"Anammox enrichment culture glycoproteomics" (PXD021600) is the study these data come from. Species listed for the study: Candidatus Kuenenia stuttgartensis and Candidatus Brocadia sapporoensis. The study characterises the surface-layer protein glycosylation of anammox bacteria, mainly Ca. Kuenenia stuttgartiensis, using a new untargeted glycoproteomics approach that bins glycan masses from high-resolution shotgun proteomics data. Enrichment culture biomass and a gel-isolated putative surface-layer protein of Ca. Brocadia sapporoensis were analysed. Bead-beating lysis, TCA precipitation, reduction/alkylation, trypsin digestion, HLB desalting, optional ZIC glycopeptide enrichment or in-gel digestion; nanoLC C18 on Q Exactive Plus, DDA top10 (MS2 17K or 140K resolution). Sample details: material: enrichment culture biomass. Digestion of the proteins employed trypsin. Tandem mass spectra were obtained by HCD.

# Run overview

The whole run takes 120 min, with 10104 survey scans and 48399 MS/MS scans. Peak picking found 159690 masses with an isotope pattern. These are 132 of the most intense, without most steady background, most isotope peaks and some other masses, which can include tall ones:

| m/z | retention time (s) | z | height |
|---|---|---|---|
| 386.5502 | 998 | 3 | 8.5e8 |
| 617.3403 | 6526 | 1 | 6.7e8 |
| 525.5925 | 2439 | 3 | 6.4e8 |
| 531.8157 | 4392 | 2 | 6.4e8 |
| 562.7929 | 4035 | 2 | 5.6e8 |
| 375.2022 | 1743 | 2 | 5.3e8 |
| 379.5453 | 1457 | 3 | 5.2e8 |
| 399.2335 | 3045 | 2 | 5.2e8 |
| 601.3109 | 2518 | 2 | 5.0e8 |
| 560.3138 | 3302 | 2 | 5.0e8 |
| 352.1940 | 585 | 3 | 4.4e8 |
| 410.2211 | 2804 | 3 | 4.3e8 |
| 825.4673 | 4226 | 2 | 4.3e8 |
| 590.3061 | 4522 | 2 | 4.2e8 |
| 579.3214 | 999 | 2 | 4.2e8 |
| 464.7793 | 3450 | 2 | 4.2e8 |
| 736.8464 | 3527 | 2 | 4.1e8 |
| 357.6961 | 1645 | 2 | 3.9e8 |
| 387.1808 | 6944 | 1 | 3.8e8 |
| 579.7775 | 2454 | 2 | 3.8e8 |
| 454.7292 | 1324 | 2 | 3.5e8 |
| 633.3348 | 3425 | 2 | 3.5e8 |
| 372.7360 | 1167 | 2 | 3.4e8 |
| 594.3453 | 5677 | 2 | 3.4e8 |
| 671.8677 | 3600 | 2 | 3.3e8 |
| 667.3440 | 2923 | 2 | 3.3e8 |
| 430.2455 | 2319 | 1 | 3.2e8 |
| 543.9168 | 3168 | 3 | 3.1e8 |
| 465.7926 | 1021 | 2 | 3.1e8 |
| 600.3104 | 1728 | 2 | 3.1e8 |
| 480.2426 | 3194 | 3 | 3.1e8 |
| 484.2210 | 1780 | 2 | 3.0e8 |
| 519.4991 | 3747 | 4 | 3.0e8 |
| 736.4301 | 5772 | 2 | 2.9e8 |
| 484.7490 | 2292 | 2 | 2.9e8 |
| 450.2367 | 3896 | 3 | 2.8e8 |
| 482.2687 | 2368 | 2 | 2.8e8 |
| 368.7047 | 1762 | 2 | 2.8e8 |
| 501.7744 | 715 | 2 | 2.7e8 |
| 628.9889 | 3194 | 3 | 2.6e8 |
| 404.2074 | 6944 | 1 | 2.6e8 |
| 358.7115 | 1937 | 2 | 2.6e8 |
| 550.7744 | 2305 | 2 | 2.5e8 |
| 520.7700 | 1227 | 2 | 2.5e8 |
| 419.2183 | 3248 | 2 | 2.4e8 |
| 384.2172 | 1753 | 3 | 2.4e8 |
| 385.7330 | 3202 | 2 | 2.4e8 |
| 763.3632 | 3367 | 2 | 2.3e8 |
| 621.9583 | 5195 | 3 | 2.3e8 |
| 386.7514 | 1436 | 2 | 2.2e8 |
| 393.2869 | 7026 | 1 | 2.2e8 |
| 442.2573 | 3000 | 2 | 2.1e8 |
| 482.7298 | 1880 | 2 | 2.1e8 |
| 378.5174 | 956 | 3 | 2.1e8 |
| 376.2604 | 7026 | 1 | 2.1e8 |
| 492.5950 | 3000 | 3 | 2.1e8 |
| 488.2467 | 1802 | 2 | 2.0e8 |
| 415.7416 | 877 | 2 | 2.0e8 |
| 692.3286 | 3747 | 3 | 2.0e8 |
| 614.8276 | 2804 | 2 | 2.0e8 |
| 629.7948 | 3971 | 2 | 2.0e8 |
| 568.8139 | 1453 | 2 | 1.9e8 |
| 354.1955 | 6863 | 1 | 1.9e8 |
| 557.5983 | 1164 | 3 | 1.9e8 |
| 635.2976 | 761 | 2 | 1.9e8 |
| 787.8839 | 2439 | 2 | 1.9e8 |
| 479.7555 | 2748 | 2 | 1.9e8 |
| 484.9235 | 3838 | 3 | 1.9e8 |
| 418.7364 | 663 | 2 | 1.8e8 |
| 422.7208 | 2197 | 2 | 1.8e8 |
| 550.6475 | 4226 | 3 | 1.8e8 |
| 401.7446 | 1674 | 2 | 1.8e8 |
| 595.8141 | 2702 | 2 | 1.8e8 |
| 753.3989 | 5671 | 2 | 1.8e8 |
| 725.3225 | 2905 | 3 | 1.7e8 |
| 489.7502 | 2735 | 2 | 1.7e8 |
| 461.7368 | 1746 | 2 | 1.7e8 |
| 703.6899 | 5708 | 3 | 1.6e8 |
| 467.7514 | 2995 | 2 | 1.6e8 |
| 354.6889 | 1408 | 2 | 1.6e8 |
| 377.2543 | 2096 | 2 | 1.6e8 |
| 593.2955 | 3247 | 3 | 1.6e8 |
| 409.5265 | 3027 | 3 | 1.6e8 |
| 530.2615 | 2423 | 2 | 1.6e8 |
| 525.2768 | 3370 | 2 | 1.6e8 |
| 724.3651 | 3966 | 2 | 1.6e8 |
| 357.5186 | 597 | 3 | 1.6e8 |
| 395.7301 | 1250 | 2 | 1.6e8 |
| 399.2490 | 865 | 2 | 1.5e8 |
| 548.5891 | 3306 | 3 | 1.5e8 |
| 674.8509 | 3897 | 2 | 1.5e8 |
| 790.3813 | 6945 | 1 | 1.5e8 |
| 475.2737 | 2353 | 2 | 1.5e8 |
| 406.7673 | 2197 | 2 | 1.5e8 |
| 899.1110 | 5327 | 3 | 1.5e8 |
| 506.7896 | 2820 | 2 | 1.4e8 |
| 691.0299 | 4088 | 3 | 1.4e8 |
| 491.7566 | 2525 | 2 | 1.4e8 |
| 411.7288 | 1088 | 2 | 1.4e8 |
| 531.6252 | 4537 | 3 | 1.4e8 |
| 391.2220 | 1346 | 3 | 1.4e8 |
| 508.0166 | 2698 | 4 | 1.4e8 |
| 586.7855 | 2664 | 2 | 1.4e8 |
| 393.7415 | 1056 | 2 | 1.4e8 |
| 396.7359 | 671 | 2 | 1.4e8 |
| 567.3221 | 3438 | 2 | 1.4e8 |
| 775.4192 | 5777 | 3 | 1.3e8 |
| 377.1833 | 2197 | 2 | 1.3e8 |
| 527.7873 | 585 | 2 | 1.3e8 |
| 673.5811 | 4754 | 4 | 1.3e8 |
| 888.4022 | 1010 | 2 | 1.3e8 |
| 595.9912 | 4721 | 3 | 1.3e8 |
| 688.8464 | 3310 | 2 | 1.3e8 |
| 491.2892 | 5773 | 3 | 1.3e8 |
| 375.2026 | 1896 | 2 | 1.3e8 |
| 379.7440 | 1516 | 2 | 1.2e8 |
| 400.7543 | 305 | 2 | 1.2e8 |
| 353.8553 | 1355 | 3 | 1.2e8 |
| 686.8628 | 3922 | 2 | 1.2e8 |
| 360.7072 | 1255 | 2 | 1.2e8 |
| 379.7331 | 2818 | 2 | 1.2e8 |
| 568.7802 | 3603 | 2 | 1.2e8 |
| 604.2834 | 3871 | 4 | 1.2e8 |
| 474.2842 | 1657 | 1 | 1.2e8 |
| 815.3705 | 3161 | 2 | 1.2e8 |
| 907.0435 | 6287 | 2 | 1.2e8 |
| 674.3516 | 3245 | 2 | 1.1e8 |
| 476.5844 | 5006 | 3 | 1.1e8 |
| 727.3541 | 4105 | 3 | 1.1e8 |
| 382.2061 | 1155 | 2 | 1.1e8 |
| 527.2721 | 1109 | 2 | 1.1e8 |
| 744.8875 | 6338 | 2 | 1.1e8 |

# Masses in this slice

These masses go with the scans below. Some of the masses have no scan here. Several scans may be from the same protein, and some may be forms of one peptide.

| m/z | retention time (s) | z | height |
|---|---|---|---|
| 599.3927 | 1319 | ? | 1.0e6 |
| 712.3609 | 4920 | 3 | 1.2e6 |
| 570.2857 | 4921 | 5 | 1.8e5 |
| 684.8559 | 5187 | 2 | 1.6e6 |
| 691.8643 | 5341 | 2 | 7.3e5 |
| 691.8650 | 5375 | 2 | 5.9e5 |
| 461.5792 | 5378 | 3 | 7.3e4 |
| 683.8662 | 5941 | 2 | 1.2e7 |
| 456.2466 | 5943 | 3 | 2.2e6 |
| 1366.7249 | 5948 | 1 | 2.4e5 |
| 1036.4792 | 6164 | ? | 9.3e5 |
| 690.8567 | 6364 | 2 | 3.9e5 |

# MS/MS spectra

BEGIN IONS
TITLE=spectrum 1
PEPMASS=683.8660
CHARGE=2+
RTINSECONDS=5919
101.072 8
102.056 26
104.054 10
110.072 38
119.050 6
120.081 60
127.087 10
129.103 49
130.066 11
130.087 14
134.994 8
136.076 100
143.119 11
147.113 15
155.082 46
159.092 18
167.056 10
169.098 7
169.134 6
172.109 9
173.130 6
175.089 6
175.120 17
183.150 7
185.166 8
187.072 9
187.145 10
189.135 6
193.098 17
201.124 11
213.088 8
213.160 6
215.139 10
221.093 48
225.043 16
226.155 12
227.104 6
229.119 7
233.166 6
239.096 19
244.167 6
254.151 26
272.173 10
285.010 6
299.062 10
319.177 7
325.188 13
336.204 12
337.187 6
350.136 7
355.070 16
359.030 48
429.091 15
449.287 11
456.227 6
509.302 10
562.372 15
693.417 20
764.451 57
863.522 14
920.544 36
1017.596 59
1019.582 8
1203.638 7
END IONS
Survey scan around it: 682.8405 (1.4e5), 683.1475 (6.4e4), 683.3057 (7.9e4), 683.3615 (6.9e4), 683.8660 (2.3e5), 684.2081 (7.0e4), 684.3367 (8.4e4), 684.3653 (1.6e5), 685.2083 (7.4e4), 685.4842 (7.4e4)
Plausible peptides:
#1 YGEPGVAMLLFR[Methyl], probability 0.90
From: Nitrite oxidoreductase subunit A (narG, Q1PZD8, Kuenenia stuttgartiensis)
Peak labels:
189.135	y1
336.204	y2
449.287	y3
562.372	y4
693.417	y5
764.451	y6
863.522	y7
920.544	y8
1017.596	y9
509.302	y9(2+)
221.093	b2
350.136	b3
172.109	y1-NH3
319.177	y2-NH3
193.098	a2
127.087	internal PG-CO
155.082	internal PG
187.072	internal GE
227.104	internal EP
254.151	internal PGV
325.188	internal PGVA
456.227	internal PGVAM
102.056	imm. E
104.054	imm. M
120.081	imm. F
136.076	imm. Y

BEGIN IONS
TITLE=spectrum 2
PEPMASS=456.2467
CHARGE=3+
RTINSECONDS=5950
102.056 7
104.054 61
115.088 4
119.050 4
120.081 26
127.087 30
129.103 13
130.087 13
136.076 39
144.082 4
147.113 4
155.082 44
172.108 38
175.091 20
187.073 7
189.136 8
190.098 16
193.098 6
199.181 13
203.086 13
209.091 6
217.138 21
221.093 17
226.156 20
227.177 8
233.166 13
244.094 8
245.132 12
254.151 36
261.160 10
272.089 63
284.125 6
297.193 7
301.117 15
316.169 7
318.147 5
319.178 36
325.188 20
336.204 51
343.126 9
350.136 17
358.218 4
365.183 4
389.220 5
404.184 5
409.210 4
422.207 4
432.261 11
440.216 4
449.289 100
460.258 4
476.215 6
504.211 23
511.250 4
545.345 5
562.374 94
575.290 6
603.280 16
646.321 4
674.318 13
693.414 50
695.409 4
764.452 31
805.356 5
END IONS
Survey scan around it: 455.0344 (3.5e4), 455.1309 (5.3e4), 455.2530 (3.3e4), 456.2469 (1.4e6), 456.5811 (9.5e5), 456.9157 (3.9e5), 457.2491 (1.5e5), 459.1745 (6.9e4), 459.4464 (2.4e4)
Same neutral mass as scan 1, at another charge. The peaks in common include scan 1's b2, b3, y1, y2, y3, y4, y5 and y6.
Plausible peptides:
#1 YGEPGVAMLLFR[Methyl], probability 0.90
From: Nitrite oxidoreductase subunit A (narG, Q1PZD8, Kuenenia stuttgartiensis)
Peak labels:
189.136	y1
336.204	y2
449.289	y3
562.374	y4
693.414	y5
764.452	y6
432.261	y7(2+)
221.093	b2
350.136	b3
504.211	b5
603.280	b6
674.318	b7
805.356	b8
172.108	y1-NH3
319.178	y2-NH3
545.345	y4-NH3
193.098	a2
476.215	a5
646.321	a7
127.087	internal PG-CO
155.082	internal PG
175.091	internal AM-CO
187.073	internal GE
199.181	internal LL-CO
203.086	internal AM
217.138	internal ML-CO
227.177	internal LL
233.166	internal LF-CO
245.132	internal ML
254.151	internal PGV
261.160	internal LF
284.125	internal GEP
316.169	internal AML
325.188	internal PGVA
358.218	internal MLL
102.056	imm. E
104.054	imm. M
120.081	imm. F
136.076	imm. Y

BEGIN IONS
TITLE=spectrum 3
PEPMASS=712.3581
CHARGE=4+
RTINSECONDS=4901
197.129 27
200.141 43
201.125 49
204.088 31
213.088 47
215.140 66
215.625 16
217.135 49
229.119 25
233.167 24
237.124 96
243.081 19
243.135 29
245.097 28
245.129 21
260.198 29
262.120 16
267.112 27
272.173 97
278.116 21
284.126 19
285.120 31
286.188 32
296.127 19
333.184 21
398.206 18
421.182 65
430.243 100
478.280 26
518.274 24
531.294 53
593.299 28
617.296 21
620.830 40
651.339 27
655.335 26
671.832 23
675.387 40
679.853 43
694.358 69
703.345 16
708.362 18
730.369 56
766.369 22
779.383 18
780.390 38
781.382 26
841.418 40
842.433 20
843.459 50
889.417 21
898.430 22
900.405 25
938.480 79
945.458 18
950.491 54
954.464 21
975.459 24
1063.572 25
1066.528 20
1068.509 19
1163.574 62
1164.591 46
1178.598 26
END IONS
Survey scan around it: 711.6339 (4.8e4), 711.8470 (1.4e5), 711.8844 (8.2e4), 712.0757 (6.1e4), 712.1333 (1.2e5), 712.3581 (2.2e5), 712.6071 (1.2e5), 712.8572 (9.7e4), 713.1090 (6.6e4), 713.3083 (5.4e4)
Plausible peptides:
#1 TYPRHPFWEQVHESLPFYTPTGR isolated at M+1, probability 0.45
#2 TYPRHPFWEQVHESIPFYTPTGR isolated at M+1, probability 0.45
From: Nitrite oxidoreductase subunit A (narG, Q1PZD8, Kuenenia stuttgartiensis)
Peak labels (best match):
333.184	y3
430.243	y4
215.625	y4(2+)
531.294	y5
694.358	y6
841.418	y7
938.480	y8
1164.591	y19(2+)
518.274	b4
655.335	b5
671.832	b10(2+)
954.464	b15(2+)
1068.509	b8-NH3
781.382	b12-NH3(2+)
889.417	b14-NH3(2+)
945.458	b15-H2O(2+)
237.124	a2

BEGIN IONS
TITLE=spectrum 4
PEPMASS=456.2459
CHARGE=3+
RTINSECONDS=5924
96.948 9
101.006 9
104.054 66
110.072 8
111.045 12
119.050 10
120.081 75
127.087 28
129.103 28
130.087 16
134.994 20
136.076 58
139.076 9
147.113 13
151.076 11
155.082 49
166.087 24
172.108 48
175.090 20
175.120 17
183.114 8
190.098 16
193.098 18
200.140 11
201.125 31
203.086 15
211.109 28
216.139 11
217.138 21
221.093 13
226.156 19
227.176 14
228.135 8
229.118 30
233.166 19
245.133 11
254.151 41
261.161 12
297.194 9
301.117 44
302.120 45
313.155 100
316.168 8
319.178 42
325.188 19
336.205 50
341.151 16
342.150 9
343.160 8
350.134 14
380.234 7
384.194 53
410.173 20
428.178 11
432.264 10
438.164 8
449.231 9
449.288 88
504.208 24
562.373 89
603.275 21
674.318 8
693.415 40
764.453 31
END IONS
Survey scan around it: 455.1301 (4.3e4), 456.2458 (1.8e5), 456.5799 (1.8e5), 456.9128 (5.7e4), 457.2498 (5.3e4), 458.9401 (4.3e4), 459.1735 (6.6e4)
Same neutral mass as scan 1, in a different charge state and at about the same time. The peaks in common include scan 1's b2, b3, y2, y3, y4, y5 and y6.
Plausible peptides:
#1 YGEPGVAMLLFR[Methyl], probability 0.75
From: Nitrite oxidoreductase subunit A (narG, Q1PZD8, Kuenenia stuttgartiensis), if the peptide is right
Peak labels:
336.205	y2
449.288	y3
562.373	y4
693.415	y5
764.453	y6
432.264	y7(2+)
221.093	b2
350.134	b3
504.208	b5
603.275	b6
674.318	b7
172.108	y1-NH3
319.178	y2-NH3
193.098	a2
127.087	internal PG-CO
155.082	internal PG
175.090	internal AM-CO
203.086	internal AM
217.138	internal ML-CO
227.176	internal LL
228.135	internal GVA
233.166	internal LF-CO
245.133	internal ML
254.151	internal PGV
261.161	internal LF
316.168	internal AML
325.188	internal PGVA
104.054	imm. M
120.081	imm. F
136.076	imm. Y

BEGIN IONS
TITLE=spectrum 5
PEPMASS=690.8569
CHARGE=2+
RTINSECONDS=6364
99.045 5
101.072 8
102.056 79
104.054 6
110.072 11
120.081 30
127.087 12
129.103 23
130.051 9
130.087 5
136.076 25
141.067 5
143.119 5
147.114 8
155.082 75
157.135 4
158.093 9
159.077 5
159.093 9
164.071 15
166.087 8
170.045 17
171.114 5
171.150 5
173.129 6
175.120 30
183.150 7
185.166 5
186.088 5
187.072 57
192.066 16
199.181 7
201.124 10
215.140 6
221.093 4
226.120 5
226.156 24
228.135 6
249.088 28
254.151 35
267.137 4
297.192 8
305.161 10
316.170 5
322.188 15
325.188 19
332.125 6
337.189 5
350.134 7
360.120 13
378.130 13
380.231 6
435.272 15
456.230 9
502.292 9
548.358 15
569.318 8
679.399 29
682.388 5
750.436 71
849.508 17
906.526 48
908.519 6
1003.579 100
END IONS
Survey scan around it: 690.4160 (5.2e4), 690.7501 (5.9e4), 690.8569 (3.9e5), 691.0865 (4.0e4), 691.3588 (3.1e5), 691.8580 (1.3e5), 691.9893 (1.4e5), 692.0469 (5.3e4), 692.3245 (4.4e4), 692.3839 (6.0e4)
Plausible peptides:
#1 [Formyl]-YGEPGVAMLLFR, probability 0.85
From: Nitrite oxidoreductase subunit A (narG, Q1PZD8, Kuenenia stuttgartiensis)
Peak labels:
175.120	y1
322.188	y2
435.272	y3
548.358	y4
679.399	y5
750.436	y6
849.508	y7
906.526	y8
1003.579	y9
502.292	y9(2+)
192.066	b1
249.088	b2
378.130	b3
158.093	y1-NH3
305.161	y2-NH3
360.120	b3-H2O
164.071	a1
221.093	a2
350.134	a3
127.087	internal PG-CO
143.119	internal VA-CO
155.082	internal PG
159.077	internal GE-CO
171.114	internal VA
187.072	internal GE
228.135	internal GVA
254.151	internal PGV
316.170	internal AML
325.188	internal PGVA
456.230	internal PGVAM
569.318	internal PGVAML
102.056	imm. E
104.054	imm. M
120.081	imm. F
136.076	imm. Y

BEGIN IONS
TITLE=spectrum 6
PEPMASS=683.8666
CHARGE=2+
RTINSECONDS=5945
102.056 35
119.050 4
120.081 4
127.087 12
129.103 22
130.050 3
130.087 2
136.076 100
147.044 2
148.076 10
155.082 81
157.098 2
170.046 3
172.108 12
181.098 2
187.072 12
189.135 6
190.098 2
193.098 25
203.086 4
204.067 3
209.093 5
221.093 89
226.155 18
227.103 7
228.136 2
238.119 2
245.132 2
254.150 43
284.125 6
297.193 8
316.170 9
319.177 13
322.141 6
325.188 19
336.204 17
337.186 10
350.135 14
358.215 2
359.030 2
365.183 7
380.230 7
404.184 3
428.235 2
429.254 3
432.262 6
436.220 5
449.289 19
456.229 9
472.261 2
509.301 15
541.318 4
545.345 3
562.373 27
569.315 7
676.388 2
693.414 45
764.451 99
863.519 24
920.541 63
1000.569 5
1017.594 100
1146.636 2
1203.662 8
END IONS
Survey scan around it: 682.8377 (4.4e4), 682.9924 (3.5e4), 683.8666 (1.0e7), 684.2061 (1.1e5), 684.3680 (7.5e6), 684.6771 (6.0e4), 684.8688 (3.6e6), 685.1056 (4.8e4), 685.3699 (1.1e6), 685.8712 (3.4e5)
Same neutral mass as scan 2, at another charge and at about the same time. The peaks in common include scan 2's b3, y1, y2, y3, y4, y5, y6 and y7(2+).
Plausible peptides:
#1 YGEPGVAMLLFR[Methyl], probability 0.90
From: Nitrite oxidoreductase subunit A (narG, Q1PZD8, Kuenenia stuttgartiensis)
Peak labels:
189.135	y1
336.204	y2
449.289	y3
562.373	y4
693.414	y5
764.451	y6
863.519	y7
432.262	y7(2+)
920.541	y8
1017.594	y9
509.301	y9(2+)
1146.636	y10
1203.662	y11
221.093	b2
350.135	b3
172.108	y1-NH3
319.177	y2-NH3
545.345	y4-NH3
676.388	y5-NH3
1000.569	y9-NH3
193.098	a2
322.141	a3
127.087	internal PG-CO
129.103	internal GV-CO
155.082	internal PG
157.098	internal GV
187.072	internal GE
203.086	internal AM
209.093	internal EP-H2O
227.103	internal EP
228.136	internal GVA
245.132	internal ML
254.150	internal PGV
284.125	internal GEP
316.170	internal AML
325.188	internal PGVA
358.215	internal MLL
429.254	internal AMLL
456.229	internal PGVAM
569.315	internal PGVAML
102.056	imm. E
120.081	imm. F
136.076	imm. Y

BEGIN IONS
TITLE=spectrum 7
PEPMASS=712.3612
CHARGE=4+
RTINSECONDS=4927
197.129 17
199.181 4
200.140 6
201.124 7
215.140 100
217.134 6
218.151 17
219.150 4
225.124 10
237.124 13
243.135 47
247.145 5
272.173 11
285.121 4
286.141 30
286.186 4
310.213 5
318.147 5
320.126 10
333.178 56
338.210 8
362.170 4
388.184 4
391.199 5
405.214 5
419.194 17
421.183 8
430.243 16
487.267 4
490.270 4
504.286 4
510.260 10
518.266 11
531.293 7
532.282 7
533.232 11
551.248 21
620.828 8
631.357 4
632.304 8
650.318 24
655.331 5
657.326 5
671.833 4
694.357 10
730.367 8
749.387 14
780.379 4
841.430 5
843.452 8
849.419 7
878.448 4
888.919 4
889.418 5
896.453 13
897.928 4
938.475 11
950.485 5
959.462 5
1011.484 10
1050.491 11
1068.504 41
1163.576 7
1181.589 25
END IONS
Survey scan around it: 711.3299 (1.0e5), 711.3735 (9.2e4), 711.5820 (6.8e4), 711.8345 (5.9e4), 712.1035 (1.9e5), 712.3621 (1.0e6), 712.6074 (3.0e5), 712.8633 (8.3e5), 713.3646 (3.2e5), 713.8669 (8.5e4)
Plausible peptides:
#1 TYPRHPFWEQVHESLPFYTPTGR isolated at M+1, probability 0.45
#2 TYPRHPFWEQVHESIPFYTPTGR isolated at M+1, probability 0.45
From: Nitrite oxidoreductase subunit A (narG, Q1PZD8, Kuenenia stuttgartiensis)
Peak labels (best match):
430.243	y4
531.293	y5
694.357	y6
841.430	y7
938.475	y8
362.170	b3
518.266	b4
655.331	b5
671.833	b10(2+)
897.928	b14(2+)
1068.504	b8-NH3
888.919	b14-H2O(2+)
889.418	b14-NH3(2+)
237.124	a2

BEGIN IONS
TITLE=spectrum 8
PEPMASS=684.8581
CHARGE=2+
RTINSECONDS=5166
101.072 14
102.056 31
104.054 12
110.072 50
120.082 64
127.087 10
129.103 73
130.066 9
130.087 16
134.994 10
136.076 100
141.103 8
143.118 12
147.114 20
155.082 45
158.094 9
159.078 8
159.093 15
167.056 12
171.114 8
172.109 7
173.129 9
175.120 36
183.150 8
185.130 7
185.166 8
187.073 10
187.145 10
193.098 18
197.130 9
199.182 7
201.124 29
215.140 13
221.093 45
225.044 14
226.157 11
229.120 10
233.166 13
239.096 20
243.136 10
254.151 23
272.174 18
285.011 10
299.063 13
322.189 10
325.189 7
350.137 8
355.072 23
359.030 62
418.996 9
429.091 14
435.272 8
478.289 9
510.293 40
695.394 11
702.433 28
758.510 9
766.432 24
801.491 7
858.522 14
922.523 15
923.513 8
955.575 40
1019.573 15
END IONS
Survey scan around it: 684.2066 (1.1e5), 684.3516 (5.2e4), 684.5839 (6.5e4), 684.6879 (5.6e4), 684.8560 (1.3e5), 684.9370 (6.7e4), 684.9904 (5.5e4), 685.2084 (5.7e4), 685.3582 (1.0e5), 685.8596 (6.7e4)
Relative to scan 6, the neutral mass is about 1.98 Da heavier. Shared peaks include that scan's b2 and b3. Shifted by that mass, divided by the ion's charge: that scan's y5 to 695.394, y6 to 766.432, y8 to 922.523, y9 to 1019.573, y9(2+) to 510.293.
Plausible peptides:
#1 YGEPGVAM[Oxidation]LLFR, probability 0.99
From: Nitrite oxidoreductase subunit A (narG, Q1PZD8, Kuenenia stuttgartiensis)
Peak labels:
175.120	y1
322.189	y2
435.272	y3
695.394	y5
766.432	y6
922.523	y8
1019.573	y9
510.293	y9(2+)
221.093	b2
350.137	b3
158.094	y1-NH3
702.433	y6-CH4SO
858.522	y8-CH4SO
955.575	y9-CH4SO
478.289	y9-CH4SO(2+)
193.098	a2
254.151	internal PGV
325.189	internal PGVA
102.056	imm. E
104.054	imm. M
120.082	imm. F
136.076	imm. Y

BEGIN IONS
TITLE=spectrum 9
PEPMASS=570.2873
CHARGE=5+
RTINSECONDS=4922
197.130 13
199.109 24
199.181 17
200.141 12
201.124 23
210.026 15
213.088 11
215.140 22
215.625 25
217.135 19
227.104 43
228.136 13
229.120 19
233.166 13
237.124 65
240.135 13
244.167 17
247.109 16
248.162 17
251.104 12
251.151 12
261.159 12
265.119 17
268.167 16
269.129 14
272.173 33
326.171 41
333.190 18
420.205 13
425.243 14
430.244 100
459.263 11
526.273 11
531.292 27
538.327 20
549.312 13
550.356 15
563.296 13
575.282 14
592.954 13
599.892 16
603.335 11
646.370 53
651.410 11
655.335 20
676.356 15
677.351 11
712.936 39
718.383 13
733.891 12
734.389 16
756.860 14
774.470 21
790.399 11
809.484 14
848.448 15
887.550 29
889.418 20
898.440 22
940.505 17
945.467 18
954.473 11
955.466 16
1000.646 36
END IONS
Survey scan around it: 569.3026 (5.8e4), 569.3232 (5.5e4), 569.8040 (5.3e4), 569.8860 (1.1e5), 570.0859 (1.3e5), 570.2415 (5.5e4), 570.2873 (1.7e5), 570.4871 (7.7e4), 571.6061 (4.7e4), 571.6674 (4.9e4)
Plausible peptides:
#1 TYPRHPFWEQVHESLPFYTPTGR isolated at M+2, probability 0.35
#2 TYPRHPFWEQVHESIPFYTPTGR isolated at M+2, probability 0.35
From: Nitrite oxidoreductase subunit A (narG, Q1PZD8, Kuenenia stuttgartiensis), if the peptide is right
Peak labels (best match):
333.190	y3
430.244	y4
215.625	y4(2+)
531.292	y5
265.119	b2
655.335	b5
954.473	b15(2+)
247.109	b2-H2O
889.418	b14-NH3(2+)
945.467	b15-H2O(2+)
237.124	a2

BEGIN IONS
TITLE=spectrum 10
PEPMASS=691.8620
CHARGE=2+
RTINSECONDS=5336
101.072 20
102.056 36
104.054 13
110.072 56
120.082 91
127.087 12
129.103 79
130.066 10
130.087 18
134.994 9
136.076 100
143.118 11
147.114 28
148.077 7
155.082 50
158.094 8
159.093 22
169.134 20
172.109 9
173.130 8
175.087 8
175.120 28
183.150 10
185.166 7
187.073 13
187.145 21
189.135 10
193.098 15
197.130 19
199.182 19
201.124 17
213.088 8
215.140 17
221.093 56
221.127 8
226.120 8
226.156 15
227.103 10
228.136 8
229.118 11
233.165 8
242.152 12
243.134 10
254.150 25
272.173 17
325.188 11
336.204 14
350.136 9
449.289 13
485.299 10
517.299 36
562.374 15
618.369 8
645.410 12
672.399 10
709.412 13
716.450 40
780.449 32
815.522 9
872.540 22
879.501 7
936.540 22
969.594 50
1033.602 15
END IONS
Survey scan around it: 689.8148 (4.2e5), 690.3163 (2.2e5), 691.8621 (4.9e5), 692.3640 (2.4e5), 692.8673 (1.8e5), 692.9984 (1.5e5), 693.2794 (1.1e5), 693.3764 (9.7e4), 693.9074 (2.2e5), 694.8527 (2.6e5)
Against scan 8, this peptide measures about 14.01 Da heavier. The peaks in common include that scan's b2 and b3. Moved by the same mass: scan 8's y2 to 336.204, y3 to 449.289, y5 to 709.412, y6 to 780.449, y8 to 936.540.
Plausible peptides:
#1 YGEPGVAM[Oxidation]LLFR[Methyl], probability 0.85
From: Nitrite oxidoreductase subunit A (narG, Q1PZD8, Kuenenia stuttgartiensis)
Peak labels:
189.135	y1
336.204	y2
449.289	y3
562.374	y4
709.412	y5
780.449	y6
936.540	y8
517.299	y9(2+)
221.093	b2
350.136	b3
172.109	y1-NH3
645.410	y5-CH4SO
716.450	y6-CH4SO
815.522	y7-CH4SO
872.540	y8-CH4SO
969.594	y9-CH4SO
485.299	y9-CH4SO(2+)
193.098	a2
228.136	internal GVA
254.150	internal PGV
325.188	internal PGVA
102.056	imm. E
104.054	imm. M
120.082	imm. F
136.076	imm. Y

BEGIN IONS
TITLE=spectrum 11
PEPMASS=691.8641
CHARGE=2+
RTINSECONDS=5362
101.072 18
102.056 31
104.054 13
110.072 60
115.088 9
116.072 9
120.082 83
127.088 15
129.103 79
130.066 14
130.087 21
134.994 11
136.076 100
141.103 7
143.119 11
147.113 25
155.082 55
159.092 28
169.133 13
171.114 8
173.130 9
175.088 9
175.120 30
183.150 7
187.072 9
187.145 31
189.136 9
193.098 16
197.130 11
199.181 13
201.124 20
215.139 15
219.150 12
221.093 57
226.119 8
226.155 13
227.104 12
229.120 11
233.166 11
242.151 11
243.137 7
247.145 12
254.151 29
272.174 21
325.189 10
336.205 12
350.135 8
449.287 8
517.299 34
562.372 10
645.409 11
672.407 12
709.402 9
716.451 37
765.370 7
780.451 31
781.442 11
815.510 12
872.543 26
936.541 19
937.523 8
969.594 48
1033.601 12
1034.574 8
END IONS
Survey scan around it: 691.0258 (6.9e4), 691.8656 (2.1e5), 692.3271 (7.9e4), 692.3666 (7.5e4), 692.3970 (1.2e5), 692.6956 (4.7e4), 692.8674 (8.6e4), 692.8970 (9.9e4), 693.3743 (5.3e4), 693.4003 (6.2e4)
The same precursor as scan 10 and at about the same time. Shared peaks include scan 10's y1, y2, y3, y4, y5, y6, y8 and y9(2+).
Plausible peptides:
#1 YGEPGVAM[Oxidation]LLFR[Methyl], probability 0.85
From: Nitrite oxidoreductase subunit A (narG, Q1PZD8, Kuenenia stuttgartiensis)
Peak labels:
189.136	y1
336.205	y2
449.287	y3
562.372	y4
709.402	y5
780.451	y6
936.541	y8
1033.601	y9
517.299	y9(2+)
221.093	b2
350.135	b3
645.409	y5-CH4SO
716.451	y6-CH4SO
872.543	y8-CH4SO
969.594	y9-CH4SO
193.098	a2
254.151	internal PGV
325.189	internal PGVA
102.056	imm. E
104.054	imm. M
120.082	imm. F
136.076	imm. Y

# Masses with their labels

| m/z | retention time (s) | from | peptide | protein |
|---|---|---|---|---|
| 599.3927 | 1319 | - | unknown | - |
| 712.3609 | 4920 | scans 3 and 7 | TYPRHPFWEQVHESLPFYTPTGR isolated at M+1 (I or L uncertain) | narG |
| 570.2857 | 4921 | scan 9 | TYPRHPFWEQVHESLPFYTPTGR isolated at M+2 (only a guess) | narG, if the peptide is right |
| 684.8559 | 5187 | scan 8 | YGEPGVAM[Oxidation]LLFR | narG |
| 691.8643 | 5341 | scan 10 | YGEPGVAM[Oxidation]LLFR[Methyl] | narG |
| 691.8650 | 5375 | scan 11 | YGEPGVAM[Oxidation]LLFR[Methyl] | narG |
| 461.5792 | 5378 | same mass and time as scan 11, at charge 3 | YGEPGVAM[Oxidation]LLFR[Methyl] | narG |
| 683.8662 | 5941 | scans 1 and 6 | YGEPGVAMLLFR[Methyl] | narG |
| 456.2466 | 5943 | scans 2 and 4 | YGEPGVAMLLFR[Methyl] | narG |
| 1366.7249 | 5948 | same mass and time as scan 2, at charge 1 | YGEPGVAMLLFR[Methyl] | narG |
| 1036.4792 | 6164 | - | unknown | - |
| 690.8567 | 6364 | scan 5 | [Formyl]-YGEPGVAMLLFR | narG |

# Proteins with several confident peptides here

- Scans 1, 2, 3, 5, 6, 7, 8, 10 and 11: 2 peptides of Nitrite oxidoreductase subunit A (narG, Q1PZD8, Kuenenia stuttgartiensis). These scans cover residues 793-827 of its 1148 residues. Scans 4 and 9 may belong here too.